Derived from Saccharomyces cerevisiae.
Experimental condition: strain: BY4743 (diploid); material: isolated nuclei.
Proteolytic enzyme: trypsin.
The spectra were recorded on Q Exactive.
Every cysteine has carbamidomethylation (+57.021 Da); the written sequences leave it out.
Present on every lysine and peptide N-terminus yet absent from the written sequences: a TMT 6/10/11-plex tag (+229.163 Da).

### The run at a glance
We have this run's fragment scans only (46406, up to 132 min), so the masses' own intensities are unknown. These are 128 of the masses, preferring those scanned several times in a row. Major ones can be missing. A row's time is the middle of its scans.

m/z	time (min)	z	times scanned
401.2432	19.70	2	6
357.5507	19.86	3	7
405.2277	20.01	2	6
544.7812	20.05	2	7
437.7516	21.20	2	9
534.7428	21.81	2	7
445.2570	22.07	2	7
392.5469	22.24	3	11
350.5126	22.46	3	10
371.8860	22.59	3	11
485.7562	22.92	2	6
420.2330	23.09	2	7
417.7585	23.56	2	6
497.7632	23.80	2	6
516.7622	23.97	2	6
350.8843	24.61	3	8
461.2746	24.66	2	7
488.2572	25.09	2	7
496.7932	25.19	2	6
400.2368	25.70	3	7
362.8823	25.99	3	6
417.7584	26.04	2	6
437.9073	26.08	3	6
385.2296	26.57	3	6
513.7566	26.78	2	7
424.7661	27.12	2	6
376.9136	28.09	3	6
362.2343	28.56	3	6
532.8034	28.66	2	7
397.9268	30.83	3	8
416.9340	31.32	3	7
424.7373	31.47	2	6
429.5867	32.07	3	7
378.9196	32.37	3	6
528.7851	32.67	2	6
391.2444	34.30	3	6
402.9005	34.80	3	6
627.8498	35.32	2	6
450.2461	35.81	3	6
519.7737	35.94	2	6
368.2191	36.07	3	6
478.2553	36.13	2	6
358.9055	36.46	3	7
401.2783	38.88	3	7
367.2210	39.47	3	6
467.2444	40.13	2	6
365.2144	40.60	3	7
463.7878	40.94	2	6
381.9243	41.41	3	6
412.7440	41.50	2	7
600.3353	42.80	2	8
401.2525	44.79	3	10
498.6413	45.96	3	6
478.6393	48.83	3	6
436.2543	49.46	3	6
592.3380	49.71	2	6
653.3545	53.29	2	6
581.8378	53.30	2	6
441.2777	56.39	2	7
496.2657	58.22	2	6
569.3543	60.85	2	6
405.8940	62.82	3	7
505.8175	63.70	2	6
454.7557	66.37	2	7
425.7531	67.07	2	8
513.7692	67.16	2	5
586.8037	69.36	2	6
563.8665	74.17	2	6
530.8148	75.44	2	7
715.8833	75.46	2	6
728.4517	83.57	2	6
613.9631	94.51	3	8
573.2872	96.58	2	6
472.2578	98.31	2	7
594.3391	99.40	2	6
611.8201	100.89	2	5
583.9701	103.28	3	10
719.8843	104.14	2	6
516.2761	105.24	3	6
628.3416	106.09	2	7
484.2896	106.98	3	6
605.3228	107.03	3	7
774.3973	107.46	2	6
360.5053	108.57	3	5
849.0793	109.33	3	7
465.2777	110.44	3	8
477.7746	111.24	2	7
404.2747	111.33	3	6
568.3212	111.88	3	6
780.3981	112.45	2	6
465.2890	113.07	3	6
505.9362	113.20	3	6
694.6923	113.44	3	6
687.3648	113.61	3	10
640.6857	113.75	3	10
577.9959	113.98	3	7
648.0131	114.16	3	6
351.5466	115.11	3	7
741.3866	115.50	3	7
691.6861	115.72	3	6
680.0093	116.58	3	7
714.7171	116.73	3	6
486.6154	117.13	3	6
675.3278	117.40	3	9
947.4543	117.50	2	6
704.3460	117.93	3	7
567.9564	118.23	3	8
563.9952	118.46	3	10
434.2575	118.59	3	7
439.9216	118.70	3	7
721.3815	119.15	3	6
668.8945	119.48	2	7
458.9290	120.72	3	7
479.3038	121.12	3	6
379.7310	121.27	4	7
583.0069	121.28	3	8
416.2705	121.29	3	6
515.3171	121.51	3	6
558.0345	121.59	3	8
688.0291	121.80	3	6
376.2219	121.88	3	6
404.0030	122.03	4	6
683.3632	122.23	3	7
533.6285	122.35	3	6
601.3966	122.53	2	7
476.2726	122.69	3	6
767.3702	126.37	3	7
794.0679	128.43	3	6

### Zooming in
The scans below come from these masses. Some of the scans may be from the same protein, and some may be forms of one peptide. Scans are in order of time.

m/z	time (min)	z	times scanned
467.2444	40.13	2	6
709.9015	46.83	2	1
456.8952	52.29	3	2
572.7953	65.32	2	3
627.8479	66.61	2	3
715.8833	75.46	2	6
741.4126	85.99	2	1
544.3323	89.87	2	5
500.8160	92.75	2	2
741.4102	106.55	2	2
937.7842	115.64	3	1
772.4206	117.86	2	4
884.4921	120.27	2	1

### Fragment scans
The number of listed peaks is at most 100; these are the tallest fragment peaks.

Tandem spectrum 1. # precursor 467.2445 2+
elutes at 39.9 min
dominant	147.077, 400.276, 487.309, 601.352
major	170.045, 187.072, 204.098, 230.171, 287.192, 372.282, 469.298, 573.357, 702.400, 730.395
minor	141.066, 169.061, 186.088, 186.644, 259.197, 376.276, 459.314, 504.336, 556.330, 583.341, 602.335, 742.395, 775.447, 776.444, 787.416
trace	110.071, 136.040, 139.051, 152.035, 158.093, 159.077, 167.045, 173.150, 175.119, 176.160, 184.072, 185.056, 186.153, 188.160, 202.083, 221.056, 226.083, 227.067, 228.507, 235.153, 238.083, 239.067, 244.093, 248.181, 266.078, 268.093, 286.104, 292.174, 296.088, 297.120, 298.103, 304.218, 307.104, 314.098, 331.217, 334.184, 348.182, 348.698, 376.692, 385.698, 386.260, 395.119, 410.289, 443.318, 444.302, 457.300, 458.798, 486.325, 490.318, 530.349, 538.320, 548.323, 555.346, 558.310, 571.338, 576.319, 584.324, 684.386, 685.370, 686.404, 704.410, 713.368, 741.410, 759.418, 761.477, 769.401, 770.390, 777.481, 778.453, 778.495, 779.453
Proposed sequence: GISNEGQ
How sure: 98%
Also possible: -
From: Fructose-bisphosphate aldolase (FBA1, P14540)
Labelled peaks: 147.08 -> y_1, 184.07 -> int(SN-18), 186.09 -> y_2-18, 187.07 -> y_2-17, 202.08 -> int(SN), 204.10 -> y_2, 226.08 -> int(NE-18), 230.17 -> cleaved tag, 244.09 -> int(NE), 259.20 -> a_1, 287.19 -> b_1, 372.28 -> a_2, 400.28 -> b_2, 459.31 -> a_3, 469.30 -> b_3-18, 487.31 -> b_3, 573.36 -> a_4, 583.34 -> b_4-18, 584.32 -> b_4-17, 601.35 -> b_4, 702.40 -> a_5, 713.37 -> b_5-17, 730.40 -> b_5, 759.42 -> a_6, 769.40 -> b_6-18, 770.39 -> b_6-17, 787.42 -> b_6

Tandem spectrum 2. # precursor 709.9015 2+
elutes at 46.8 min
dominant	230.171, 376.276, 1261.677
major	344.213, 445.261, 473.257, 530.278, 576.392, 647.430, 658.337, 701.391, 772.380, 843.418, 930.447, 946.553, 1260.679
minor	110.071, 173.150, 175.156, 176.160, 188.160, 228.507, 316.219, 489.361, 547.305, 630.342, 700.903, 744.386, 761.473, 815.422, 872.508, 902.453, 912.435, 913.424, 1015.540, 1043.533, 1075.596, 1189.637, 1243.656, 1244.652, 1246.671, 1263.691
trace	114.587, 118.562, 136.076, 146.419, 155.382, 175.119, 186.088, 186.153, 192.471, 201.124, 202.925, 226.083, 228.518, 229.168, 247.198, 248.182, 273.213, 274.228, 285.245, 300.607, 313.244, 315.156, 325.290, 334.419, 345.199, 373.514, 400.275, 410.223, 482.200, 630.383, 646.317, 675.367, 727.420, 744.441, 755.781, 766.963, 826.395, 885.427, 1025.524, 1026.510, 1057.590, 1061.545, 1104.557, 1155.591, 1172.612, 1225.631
Proposed sequence: NEGQNASIK
How sure: 99%
Also possible: -
From: Fructose-bisphosphate aldolase (FBA1, P14540)
Labelled peaks: 186.09 -> int(GQ), 201.12 -> int(SI), 230.17 -> cleaved tag, 316.22 -> a_1, 344.21 -> b_1, 376.28 -> y_1, 473.26 -> b_2, 489.36 -> y_2, 530.28 -> b_3, 576.39 -> y_3, 630.34 -> a_4, 647.43 -> y_4, 658.34 -> b_4, 700.90 -> prec-18(2+), 701.39 -> prec-17(2+), 744.39 -> a_5, 744.44 -> y_5-17, 761.47 -> y_5, 772.38 -> b_5, 815.42 -> a_6, 826.40 -> b_6-17, 843.42 -> b_6, 872.51 -> y_6-17, 902.45 -> a_7, 912.44 -> b_7-18, 913.42 -> b_7-17, 930.45 -> b_7, 946.55 -> y_7, 1015.54 -> a_8, 1025.52 -> b_8-18, 1026.51 -> b_8-17, 1043.53 -> b_8, 1057.59 -> y_8-18, 1075.60 -> y_8

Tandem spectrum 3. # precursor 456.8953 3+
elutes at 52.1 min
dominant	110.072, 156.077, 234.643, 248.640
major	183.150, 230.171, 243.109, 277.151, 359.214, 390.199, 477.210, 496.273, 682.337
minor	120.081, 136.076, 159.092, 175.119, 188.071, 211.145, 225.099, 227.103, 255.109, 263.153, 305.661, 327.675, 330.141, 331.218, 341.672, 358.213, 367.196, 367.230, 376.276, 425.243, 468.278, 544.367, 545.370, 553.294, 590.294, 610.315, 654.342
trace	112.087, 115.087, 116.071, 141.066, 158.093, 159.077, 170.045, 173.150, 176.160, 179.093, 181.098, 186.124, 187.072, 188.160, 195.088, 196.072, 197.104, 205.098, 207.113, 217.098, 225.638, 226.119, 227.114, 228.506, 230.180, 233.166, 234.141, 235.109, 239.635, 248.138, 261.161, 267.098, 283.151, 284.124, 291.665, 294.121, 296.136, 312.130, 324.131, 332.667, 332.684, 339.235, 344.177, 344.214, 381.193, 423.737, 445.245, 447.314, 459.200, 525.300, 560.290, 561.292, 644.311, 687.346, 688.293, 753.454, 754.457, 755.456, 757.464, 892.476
Proposed sequence: EHGEPLFSSH
How sure: 99%
Also possible: -
From: Fructose-bisphosphate aldolase (FBA1, P14540)
Labelled peaks: 110.07 -> immonium H, 120.08 -> immonium F, 156.08 -> y_1, 159.08 -> int(GE-28), 183.15 -> int(PL-28), 187.07 -> int(GE), 195.09 -> int(HG), 207.11 -> int(FS-28), 211.15 -> int(PL), 217.10 -> int(FS-18), 225.10 -> y_2-18, 227.10 -> int(EP), 230.17 -> cleaved tag, 233.17 -> int(LF-28), 235.11 -> int(FS), 239.64 -> b_2-18(2+), 243.11 -> y_2, 248.64 -> b_2(2+), 261.16 -> int(LF), 277.15 -> b_3(2+), 284.12 -> int(GEP), 312.13 -> y_3-18, 324.13 -> int(HGE), 330.14 -> y_3, 331.22 -> a_1, 332.67 -> b_4-18(2+), 341.67 -> b_4(2+), 344.18 -> y_6(2+), 358.21 -> int(PLF), 359.21 -> b_1, 381.19 -> b_5-18(2+), 390.20 -> b_5(2+), 445.25 -> int(PLFS), 459.20 -> y_4-18, 468.28 -> a_2, 477.21 -> y_4, 496.27 -> b_2, 525.30 -> a_3, 553.29 -> b_3, 590.29 -> y_5, 654.34 -> a_4, 682.34 -> b_4, 687.35 -> y_6, 892.48 -> b_6

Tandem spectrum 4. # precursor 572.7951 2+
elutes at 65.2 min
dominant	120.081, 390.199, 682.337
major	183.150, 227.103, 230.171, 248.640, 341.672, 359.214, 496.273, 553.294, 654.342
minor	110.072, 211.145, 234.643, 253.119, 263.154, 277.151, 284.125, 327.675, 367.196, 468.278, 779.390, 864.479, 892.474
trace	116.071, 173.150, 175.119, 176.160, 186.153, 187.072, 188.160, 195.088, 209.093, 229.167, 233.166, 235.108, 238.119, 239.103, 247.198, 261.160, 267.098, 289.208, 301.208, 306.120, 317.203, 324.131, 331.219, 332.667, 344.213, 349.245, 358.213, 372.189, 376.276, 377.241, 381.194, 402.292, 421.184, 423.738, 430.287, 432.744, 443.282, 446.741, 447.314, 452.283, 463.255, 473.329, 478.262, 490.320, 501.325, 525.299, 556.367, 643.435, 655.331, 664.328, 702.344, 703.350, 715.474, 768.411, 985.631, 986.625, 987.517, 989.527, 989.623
Against scan 3, the neutral mass is about 224.09 Da lighter. Recurring here: scan 3's b_1, b_2, b_3, b_4, b_4(2+), b_5(2+) and b_6. Shifted by that mass: scan 3's y_4 to 253.12 (y_2 here), y_6 to 463.26 (y_4 here).
Proposed sequence: EHGEPLFS
How sure: 95%
Also possible: -
From: Fructose-bisphosphate aldolase (FBA1, P14540)
Labelled peaks: 110.07 -> immonium H, 120.08 -> immonium F, 183.15 -> int(PL-28), 187.07 -> int(GE), 195.09 -> int(HG), 209.09 -> int(EP-18), 211.15 -> int(PL), 227.10 -> int(EP), 230.17 -> cleaved tag, 233.17 -> int(LF-28), 235.11 -> y_2-18, 253.12 -> y_2, 261.16 -> int(LF), 284.13 -> int(GEP), 306.12 -> int(HGE-18), 324.13 -> int(HGE), 331.22 -> a_1, 332.67 -> b_4-18(2+), 341.67 -> b_4(2+), 358.21 -> int(PLF), 359.21 -> b_1, 381.19 -> b_5-18(2+), 390.20 -> b_5(2+), 421.18 -> int(HGEP), 446.74 -> b_6(2+), 463.26 -> y_4, 468.28 -> a_2, 478.26 -> b_2-18, 496.27 -> b_2, 525.30 -> a_3, 553.29 -> b_3, 654.34 -> a_4, 664.33 -> b_4-18, 682.34 -> b_4, 779.39 -> b_5, 864.48 -> a_6, 892.47 -> b_6

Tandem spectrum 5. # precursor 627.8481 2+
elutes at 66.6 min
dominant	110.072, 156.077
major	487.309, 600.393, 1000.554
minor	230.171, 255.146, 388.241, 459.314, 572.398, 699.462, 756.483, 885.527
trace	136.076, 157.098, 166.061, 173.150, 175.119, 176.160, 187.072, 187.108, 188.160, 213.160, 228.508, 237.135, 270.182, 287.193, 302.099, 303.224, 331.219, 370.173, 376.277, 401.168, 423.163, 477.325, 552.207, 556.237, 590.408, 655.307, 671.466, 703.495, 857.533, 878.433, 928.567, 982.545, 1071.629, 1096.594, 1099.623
Proposed sequence: TGVIVGEDVH
How sure: 99%
Also possible: -
From: Fructose-bisphosphate aldolase (FBA1, P14540)
Labelled peaks: 110.07 -> immonium H, 156.08 -> y_1, 157.10 -> int(GV), 187.07 -> int(GE), 213.16 -> int(VI), 230.17 -> cleaved tag, 237.14 -> y_2-18, 255.15 -> y_2, 270.18 -> int(GVI), 302.10 -> int(GED), 303.22 -> a_1, 331.22 -> b_1, 370.17 -> y_3, 388.24 -> b_2, 401.17 -> int(VGED), 459.31 -> a_3, 487.31 -> b_3, 556.24 -> y_5, 572.40 -> a_4, 600.39 -> b_4, 655.31 -> y_6, 671.47 -> a_5, 699.46 -> b_5, 756.48 -> b_6, 857.53 -> a_7, 885.53 -> b_7, 982.55 -> b_8-18, 1000.55 -> b_8, 1071.63 -> a_9, 1099.62 -> b_9

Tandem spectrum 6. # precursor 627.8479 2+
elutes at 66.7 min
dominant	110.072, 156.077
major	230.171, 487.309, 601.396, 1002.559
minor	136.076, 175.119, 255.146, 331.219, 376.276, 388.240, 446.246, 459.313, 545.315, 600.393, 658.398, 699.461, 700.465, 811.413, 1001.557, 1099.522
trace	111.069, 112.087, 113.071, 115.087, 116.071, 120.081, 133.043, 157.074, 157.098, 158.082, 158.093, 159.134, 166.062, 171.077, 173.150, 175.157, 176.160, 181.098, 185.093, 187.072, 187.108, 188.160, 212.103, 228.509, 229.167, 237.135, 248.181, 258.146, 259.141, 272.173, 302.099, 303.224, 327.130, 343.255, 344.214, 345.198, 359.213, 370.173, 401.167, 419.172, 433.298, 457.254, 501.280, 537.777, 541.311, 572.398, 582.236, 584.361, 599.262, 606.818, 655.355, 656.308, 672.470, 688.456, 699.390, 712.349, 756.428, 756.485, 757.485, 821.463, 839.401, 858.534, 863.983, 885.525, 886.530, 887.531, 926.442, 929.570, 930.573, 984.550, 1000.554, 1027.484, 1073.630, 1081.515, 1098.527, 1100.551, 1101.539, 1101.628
The same precursor as scan 5 and at about the same time. Shared peaks include that scan's b_4, b_5, b_6, b_7, b_8, y_1, y_2 and y_3.
Proposed sequence: TGVIVGEDVH
How sure: 99%
Also possible: -
From: Fructose-bisphosphate aldolase (FBA1, P14540)
Labelled peaks: 110.07 -> immonium H, 156.08 -> y_1, 157.10 -> int(GV), 187.07 -> int(GE), 230.17 -> cleaved tag, 237.14 -> y_2-18, 255.15 -> y_2, 302.10 -> int(GED), 303.22 -> a_1, 331.22 -> b_1, 370.17 -> y_3, 388.24 -> b_2, 401.17 -> int(VGED), 459.31 -> a_3, 487.31 -> b_3, 572.40 -> a_4, 600.39 -> b_4, 699.46 -> b_5, 756.49 -> b_6, 885.53 -> b_7, 1000.55 -> b_8

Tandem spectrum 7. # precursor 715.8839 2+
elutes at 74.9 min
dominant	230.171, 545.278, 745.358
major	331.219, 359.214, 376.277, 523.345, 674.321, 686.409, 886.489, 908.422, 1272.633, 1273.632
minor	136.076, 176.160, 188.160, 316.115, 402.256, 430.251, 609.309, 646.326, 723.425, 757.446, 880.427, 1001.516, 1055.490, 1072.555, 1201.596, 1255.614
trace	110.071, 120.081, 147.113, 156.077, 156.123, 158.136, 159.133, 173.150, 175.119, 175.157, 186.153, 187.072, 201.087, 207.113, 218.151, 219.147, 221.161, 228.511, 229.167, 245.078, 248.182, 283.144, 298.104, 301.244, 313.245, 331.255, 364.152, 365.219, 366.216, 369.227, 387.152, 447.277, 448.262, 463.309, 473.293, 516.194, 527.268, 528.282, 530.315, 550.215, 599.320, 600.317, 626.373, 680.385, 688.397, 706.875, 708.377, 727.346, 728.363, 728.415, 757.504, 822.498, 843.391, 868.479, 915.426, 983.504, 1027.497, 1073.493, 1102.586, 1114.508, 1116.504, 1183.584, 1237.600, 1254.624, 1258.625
Proposed sequence: EADEAYFK
How sure: 99%
Also possible: -
From: Fructose-bisphosphate aldolase (FBA1, P14540)
Labelled peaks: 120.08 -> immonium F, 136.08 -> immonium Y, 187.07 -> int(AD), 201.09 -> int(EA), 230.17 -> cleaved tag, 245.08 -> int(DE), 298.10 -> int(ADE-18), 316.12 -> int(ADE), 331.22 -> a_1, 359.21 -> b_1, 364.15 -> int(EAY), 376.28 -> y_1, 387.15 -> int(ADEA), 402.26 -> a_2, 430.25 -> b_2, 523.35 -> y_2, 527.27 -> b_3-18, 545.28 -> b_3, 646.33 -> a_4, 674.32 -> b_4, 686.41 -> y_3, 706.88 -> prec-18(2+), 727.35 -> b_5-18, 745.36 -> b_5, 757.45 -> y_4, 868.48 -> y_5-18, 880.43 -> a_6, 886.49 -> y_5, 908.42 -> b_6, 983.50 -> y_6-18, 1001.52 -> y_6, 1027.50 -> a_7, 1055.49 -> b_7, 1072.56 -> y_7

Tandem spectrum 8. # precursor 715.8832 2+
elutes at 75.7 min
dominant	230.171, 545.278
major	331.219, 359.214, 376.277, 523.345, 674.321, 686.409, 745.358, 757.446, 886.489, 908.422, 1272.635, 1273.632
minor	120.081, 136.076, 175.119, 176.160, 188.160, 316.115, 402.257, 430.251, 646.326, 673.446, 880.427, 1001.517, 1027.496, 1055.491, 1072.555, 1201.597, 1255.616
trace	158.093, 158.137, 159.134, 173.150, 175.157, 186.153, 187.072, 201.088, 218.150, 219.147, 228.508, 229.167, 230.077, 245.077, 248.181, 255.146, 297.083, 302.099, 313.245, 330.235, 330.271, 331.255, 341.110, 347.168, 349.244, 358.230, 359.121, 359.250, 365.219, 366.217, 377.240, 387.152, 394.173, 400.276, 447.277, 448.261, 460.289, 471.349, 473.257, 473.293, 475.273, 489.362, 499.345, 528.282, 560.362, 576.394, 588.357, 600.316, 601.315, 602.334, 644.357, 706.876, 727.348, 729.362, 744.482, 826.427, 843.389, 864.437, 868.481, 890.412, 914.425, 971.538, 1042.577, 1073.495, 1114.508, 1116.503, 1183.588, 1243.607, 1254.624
The same precursor as scan 7. Recurring here: that scan's b_7, y_1, y_2, y_3, y_4, y_5, y_6 and y_7.
Proposed sequence: EADEAYFK
How sure: 99%
Also possible: -
From: Fructose-bisphosphate aldolase (FBA1, P14540)
Labelled peaks: 120.08 -> immonium F, 136.08 -> immonium Y, 187.07 -> int(AD), 201.09 -> int(EA), 230.17 -> cleaved tag, 245.08 -> int(DE), 316.12 -> int(ADE), 331.22 -> a_1, 359.21 -> b_1, 359.25 -> y_1-17, 376.28 -> y_1, 387.15 -> int(ADEA), 402.26 -> a_2, 430.25 -> b_2, 523.35 -> y_2, 545.28 -> b_3, 646.33 -> a_4, 674.32 -> b_4, 686.41 -> y_3, 706.88 -> prec-18(2+), 727.35 -> b_5-18, 745.36 -> b_5, 757.45 -> y_4, 868.48 -> y_5-18, 880.43 -> a_6, 886.49 -> y_5, 890.41 -> b_6-18, 908.42 -> b_6, 1001.52 -> y_6, 1027.50 -> a_7, 1055.49 -> b_7, 1072.56 -> y_7

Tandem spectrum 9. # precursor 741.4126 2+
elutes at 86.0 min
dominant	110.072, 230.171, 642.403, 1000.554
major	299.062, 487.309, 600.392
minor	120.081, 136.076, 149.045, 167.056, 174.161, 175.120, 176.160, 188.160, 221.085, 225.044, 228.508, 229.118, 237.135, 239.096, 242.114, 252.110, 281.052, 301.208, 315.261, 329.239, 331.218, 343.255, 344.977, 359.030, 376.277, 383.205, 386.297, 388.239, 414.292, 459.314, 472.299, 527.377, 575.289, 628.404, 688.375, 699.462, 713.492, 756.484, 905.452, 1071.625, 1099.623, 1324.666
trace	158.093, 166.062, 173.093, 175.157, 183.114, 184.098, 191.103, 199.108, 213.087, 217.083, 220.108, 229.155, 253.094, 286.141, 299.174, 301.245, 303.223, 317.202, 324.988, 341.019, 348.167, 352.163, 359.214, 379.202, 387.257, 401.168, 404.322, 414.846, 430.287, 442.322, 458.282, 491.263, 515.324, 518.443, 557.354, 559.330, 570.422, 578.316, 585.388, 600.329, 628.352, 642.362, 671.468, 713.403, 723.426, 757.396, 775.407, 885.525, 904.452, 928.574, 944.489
Relative to scan 5, this peptide measures about 227.13 Da heavier. Recurring here: scan 5's b_2, b_3, b_4, b_5, b_6, b_7, b_8 and b_9. Shifted by that mass: that scan's y_1 to 383.21 (y_3 here).
Proposed sequence: TGVIVGEDVHNL
How sure: 99%
Also possible: -
From: Fructose-bisphosphate aldolase (FBA1, P14540)
Labelled peaks: 110.07 -> immonium H, 229.12 -> y_2-17, 230.17 -> cleaved tag, 286.14 -> int(VGE), 303.22 -> a_1, 331.22 -> b_1, 352.16 -> int(DVH), 383.21 -> y_3, 388.24 -> b_2, 401.17 -> int(VGED), 459.31 -> a_3, 487.31 -> b_3, 600.39 -> b_4, 671.47 -> a_5, 699.46 -> b_5, 756.48 -> b_6, 885.53 -> b_7, 1000.55 -> b_8, 1071.63 -> a_9, 1099.62 -> b_9

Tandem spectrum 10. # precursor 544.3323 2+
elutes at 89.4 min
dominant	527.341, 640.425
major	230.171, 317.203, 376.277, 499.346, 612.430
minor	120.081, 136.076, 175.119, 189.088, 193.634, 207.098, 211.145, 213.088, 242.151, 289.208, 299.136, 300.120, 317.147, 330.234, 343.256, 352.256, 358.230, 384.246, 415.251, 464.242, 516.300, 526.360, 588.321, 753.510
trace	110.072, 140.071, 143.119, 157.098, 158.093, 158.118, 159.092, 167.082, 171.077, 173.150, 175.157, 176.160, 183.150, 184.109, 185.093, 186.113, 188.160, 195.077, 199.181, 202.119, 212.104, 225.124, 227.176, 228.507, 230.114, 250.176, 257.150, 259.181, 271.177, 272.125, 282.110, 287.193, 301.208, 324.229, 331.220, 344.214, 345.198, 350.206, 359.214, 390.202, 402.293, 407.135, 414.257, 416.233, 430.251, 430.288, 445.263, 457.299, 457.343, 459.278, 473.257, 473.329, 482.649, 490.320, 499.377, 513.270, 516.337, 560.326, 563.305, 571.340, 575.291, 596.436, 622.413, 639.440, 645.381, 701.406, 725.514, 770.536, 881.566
Proposed sequence: SPIILQTS
How sure: 95%
Also possible: -
From: Fructose-bisphosphate aldolase (FBA1, P14540)
Labelled peaks: 183.15 -> int(PI-28), 189.09 -> y_2-18, 199.18 -> int(II-28), 202.12 -> int(QT-28), 207.10 -> y_2, 211.15 -> int(PI), 212.10 -> int(QT-18), 227.18 -> int(II), 230.11 -> int(QT), 230.17 -> cleaved tag, 242.15 -> int(LQ), 289.21 -> a_1, 317.15 -> y_3-18, 317.20 -> b_1, 324.23 -> int(PII), 414.26 -> b_2, 499.35 -> a_3, 527.34 -> b_3, 612.43 -> a_4, 622.41 -> b_4-18, 640.43 -> b_4, 725.51 -> a_5, 753.51 -> b_5, 881.57 -> b_6

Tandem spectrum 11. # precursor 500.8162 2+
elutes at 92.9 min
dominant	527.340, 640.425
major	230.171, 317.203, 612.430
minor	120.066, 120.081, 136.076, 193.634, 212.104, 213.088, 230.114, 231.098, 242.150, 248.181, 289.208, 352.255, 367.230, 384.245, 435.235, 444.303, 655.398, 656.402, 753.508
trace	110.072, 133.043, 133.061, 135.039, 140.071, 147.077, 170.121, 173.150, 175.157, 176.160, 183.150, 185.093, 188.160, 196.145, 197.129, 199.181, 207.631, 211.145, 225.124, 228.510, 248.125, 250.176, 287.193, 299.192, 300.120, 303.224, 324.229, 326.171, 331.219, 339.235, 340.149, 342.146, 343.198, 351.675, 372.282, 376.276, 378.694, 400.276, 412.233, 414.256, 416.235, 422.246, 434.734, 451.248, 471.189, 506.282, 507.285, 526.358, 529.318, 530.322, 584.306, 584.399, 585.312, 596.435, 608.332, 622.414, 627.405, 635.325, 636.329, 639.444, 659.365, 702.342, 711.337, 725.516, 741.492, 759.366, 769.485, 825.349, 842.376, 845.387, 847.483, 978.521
Compared with scan 10, the neutral mass is about 87.03 Da lighter. Recurring here: scan 10's b_1, b_2, b_3, b_4 and b_5. Moved by the same mass: that scan's y_2 to 120.07 (y_1 here).
Proposed sequence: SPIILQT
How sure: 98%
Also possible: -
From: Fructose-bisphosphate aldolase (FBA1, P14540)
Labelled peaks: 120.07 -> y_1, 183.15 -> int(PI-28), 211.15 -> int(PI), 230.11 -> y_2-18, 230.17 -> cleaved tag, 231.10 -> y_2-17, 242.15 -> int(LQ), 248.13 -> y_2, 289.21 -> a_1, 317.20 -> b_1, 324.23 -> int(PII), 343.20 -> y_3-18, 414.26 -> b_2, 527.34 -> b_3, 612.43 -> a_4, 622.41 -> b_4-18, 640.43 -> b_4, 725.52 -> a_5, 753.51 -> b_5

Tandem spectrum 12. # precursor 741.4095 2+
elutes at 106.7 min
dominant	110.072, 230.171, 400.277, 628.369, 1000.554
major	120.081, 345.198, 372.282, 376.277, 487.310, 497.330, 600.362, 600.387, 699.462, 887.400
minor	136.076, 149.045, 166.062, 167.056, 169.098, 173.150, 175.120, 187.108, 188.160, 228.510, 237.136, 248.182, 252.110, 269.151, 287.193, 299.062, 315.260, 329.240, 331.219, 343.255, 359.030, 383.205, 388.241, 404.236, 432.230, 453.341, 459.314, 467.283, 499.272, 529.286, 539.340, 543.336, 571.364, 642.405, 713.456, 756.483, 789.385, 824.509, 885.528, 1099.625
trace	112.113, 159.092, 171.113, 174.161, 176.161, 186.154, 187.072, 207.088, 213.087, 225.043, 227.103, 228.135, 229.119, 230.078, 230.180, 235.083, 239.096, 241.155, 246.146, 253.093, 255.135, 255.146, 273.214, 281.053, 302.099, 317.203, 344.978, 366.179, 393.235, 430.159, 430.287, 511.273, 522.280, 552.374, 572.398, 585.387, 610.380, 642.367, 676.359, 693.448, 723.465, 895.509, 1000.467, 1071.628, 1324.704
Same precursor as scan 9, but 21 min later. Recurring here: that scan's b_2, b_3, b_5, b_6, b_7, b_8, b_9 and y_3.
Proposed sequence: TGVIVGEDVHNL
How sure: 99%
Also possible: -
From: Fructose-bisphosphate aldolase (FBA1, P14540)
Labelled peaks: 110.07 -> immonium H, 228.14 -> y_2-18, 229.12 -> y_2-17, 230.17 -> cleaved tag, 246.15 -> y_2, 302.10 -> int(GED), 331.22 -> b_1, 366.18 -> y_3-17, 383.21 -> y_3, 388.24 -> b_2, 459.31 -> a_3, 487.31 -> b_3, 699.46 -> b_5, 756.48 -> b_6, 885.53 -> b_7, 1000.55 -> b_8, 1071.63 -> a_9, 1099.63 -> b_9

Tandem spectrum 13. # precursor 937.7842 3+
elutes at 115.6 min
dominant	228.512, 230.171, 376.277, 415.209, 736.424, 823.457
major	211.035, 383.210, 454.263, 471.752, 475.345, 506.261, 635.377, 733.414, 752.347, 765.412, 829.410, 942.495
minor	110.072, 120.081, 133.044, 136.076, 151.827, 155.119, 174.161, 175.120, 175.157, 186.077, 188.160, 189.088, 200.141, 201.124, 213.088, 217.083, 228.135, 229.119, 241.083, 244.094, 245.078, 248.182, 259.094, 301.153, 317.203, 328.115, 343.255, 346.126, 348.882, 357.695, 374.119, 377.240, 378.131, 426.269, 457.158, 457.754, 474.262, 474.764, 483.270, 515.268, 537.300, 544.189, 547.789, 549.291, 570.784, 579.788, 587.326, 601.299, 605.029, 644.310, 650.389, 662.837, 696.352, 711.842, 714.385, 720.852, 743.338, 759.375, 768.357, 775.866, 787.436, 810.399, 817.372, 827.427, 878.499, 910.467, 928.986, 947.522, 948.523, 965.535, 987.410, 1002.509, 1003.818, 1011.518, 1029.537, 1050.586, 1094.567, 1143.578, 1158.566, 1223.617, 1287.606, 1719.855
Proposed sequence: SHM[Oxidation]LDLSEETDEENISTCVK
How sure: 99%
Also possible: -
From: Fructose-bisphosphate aldolase (FBA1, P14540)
Labelled peaks: 110.07 -> immonium H, 133.04 -> immonium C(cam), 189.09 -> int(ST), 200.14 -> int(NI-28), 201.12 -> int(LS), 217.08 -> int(SE), 228.14 -> int(NI), 229.12 -> int(LD), 230.17 -> cleaved tag, 241.08 -> int(EE-18), 244.09 -> int(EN), 245.08 -> int(DE), 259.09 -> int(EE), 301.15 -> b_3(2+), 317.20 -> b_1, 328.12 -> int(SEE-18), 346.13 -> int(SEE), 357.70 -> b_4(2+), 374.12 -> int(DEE), 376.28 -> y_1, 415.21 -> b_5(2+), 426.27 -> a_2, 454.26 -> b_2, 471.75 -> b_6(2+), 475.35 -> y_2, 506.26 -> b_7-18(2+), 515.27 -> b_7(2+), 537.30 -> b_3-64, 570.78 -> b_8-18(2+), 579.79 -> b_8(2+), 601.30 -> b_3, 635.38 -> y_3, 644.31 -> b_9(2+), 650.39 -> b_4-64, 714.39 -> b_4, 736.42 -> y_4, 743.34 -> b_11-18(2+), 752.35 -> b_11(2+), 765.41 -> b_5-64, 823.46 -> y_5, 829.41 -> b_5, 878.50 -> b_6-64, 942.50 -> b_6, 965.54 -> b_7-64, 1011.52 -> b_7-18, 1029.54 -> b_7, 1050.59 -> y_7, 1094.57 -> b_8-64, 1158.57 -> b_8, 1223.62 -> b_9-64, 1287.61 -> b_9

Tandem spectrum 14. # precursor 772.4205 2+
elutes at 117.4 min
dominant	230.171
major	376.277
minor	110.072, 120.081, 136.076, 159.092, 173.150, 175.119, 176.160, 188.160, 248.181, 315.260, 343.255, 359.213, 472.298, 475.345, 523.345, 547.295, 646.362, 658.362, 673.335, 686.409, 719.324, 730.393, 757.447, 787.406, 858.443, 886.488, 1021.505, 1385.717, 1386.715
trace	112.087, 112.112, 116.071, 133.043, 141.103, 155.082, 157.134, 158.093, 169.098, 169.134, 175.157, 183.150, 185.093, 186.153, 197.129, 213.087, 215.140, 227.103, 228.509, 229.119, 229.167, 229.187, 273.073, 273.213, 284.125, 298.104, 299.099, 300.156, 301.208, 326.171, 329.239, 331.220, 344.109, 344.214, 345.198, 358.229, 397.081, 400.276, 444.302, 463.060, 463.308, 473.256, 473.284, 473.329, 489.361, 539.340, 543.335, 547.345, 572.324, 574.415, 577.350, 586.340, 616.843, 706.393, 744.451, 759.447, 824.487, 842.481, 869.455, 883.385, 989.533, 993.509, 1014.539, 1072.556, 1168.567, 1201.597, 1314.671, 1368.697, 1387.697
Compared with scan 7, this peptide measures about 113.07 Da heavier. Shared peaks include scan 7's y_1, y_2, y_3, y_4, y_5 and y_7. Moved by the same mass: scan 7's b_1 to 472.30 (b_2 here), b_2 to 543.34 (b_3 here), b_3 to 658.36 (b_4 here), b_4 to 787.41 (b_5 here), b_5 to 858.44 (b_6 here).
Proposed sequence: LEADEAYFK
How sure: 99%
Also possible: -
From: Fructose-bisphosphate aldolase (FBA1, P14540)
Labelled peaks: 120.08 -> immonium F, 136.08 -> immonium Y, 230.17 -> cleaved tag, 315.26 -> a_1, 343.26 -> b_1, 376.28 -> y_1, 444.30 -> a_2, 472.30 -> b_2, 523.35 -> y_2, 543.34 -> b_3, 658.36 -> b_4, 686.41 -> y_3, 757.45 -> y_4, 787.41 -> b_5, 858.44 -> b_6, 869.46 -> y_5-17, 886.49 -> y_5, 993.51 -> a_7, 1021.51 -> b_7, 1072.56 -> y_7, 1168.57 -> b_8, 1201.60 -> y_8

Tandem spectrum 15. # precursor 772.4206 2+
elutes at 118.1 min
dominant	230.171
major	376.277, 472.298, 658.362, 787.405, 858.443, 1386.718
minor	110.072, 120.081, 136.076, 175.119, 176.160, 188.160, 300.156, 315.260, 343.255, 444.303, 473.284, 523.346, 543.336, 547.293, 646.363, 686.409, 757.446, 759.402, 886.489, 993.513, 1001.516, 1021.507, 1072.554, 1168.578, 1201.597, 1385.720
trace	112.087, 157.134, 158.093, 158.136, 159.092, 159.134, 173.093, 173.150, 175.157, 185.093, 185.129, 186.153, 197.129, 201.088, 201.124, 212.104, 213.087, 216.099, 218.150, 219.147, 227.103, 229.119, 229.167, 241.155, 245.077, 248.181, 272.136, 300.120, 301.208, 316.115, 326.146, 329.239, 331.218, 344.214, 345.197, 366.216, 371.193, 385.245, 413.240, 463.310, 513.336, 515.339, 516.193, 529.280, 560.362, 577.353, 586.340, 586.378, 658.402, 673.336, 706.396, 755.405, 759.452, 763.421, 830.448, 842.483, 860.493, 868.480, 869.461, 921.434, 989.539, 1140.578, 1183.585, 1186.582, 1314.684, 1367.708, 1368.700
The same precursor as scan 14. Recurring here: scan 14's b_8, y_1, y_2, y_3, y_4, y_5, y_7 and y_8.
Proposed sequence: LEADEAYFK
How sure: 99%
Also possible: -
From: Fructose-bisphosphate aldolase (FBA1, P14540)
Labelled peaks: 120.08 -> immonium F, 136.08 -> immonium Y, 173.09 -> int(EA-28), 201.09 -> int(EA), 230.17 -> cleaved tag, 245.08 -> int(DE), 315.26 -> a_1, 316.12 -> int(EAD), 343.26 -> b_1, 376.28 -> y_1, 444.30 -> a_2, 472.30 -> b_2, 515.34 -> a_3, 523.35 -> y_2, 543.34 -> b_3, 658.36 -> b_4, 686.41 -> y_3, 757.45 -> y_4, 763.42 -> prec-18(2+), 787.41 -> b_5, 830.45 -> a_6, 858.44 -> b_6, 868.48 -> y_5-18, 869.46 -> y_5-17, 886.49 -> y_5, 993.51 -> a_7, 1001.52 -> y_6, 1021.51 -> b_7, 1072.55 -> y_7, 1140.58 -> a_8, 1168.58 -> b_8, 1183.59 -> y_8-18, 1201.60 -> y_8

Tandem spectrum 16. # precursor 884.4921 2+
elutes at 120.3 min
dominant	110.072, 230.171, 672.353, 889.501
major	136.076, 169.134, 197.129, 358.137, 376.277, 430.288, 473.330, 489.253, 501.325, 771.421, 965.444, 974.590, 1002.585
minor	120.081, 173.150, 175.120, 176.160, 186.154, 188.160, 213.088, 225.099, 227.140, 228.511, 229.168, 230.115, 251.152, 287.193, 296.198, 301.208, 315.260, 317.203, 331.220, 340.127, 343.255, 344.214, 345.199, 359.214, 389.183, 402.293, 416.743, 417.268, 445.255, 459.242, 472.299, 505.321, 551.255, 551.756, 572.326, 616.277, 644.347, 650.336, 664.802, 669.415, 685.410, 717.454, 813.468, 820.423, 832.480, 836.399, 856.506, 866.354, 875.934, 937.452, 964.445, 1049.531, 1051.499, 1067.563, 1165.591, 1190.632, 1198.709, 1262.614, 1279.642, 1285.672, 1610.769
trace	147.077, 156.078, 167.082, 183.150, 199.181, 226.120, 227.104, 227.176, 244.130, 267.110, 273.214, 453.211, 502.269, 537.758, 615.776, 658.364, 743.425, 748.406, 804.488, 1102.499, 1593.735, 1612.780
Proposed sequence: SIAPAYGIPVVLHSD
How sure: 99%
Also possible: -
From: Fructose-bisphosphate aldolase (FBA1, P14540)
Labelled peaks: 110.07 -> immonium H, 136.08 -> immonium Y, 230.17 -> cleaved tag, 296.20 -> int(PVV), 317.20 -> b_1, 340.13 -> y_3-18, 358.14 -> y_3, 389.18 -> int(PAYG), 402.29 -> a_2, 430.29 -> b_2, 453.21 -> y_4-18, 473.33 -> a_3, 501.33 -> b_3, 502.27 -> int(PAYGI), 669.42 -> b_5, 748.41 -> y_7-18, 804.49 -> a_6, 832.48 -> b_6, 889.50 -> b_7, 974.59 -> a_8, 1002.59 -> b_8, 1198.71 -> b_10

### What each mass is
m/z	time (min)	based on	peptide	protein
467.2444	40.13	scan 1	GISNEGQ	FBA1
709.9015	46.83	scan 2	NEGQNASIK	FBA1
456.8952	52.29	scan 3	EHGEPLFSSH	FBA1
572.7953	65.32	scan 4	EHGEPLFS	FBA1
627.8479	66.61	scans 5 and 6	TGVIVGEDVH	FBA1
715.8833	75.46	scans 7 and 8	EADEAYFK	FBA1
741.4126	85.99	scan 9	TGVIVGEDVHNL	FBA1
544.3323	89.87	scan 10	SPIILQTS	FBA1
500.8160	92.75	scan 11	SPIILQT	FBA1
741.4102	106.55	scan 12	TGVIVGEDVHNL	FBA1
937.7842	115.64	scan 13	SHM[Oxidation]LDLSEETDEENISTCVK	FBA1
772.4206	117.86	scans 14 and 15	LEADEAYFK	FBA1
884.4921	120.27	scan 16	SIAPAYGIPVVLHSD	FBA1

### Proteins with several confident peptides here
- Scans 1, 2, 3, 4, 5, 6, 7, 8, 9, 10, 11, 12, 13, 14, 15 and 16: 12 peptides of Fructose-bisphosphate aldolase (FBA1, P14540). These scans cover residues 11-22, 56-63, 74-85, 96-110 and 124-160 of its 359 residues.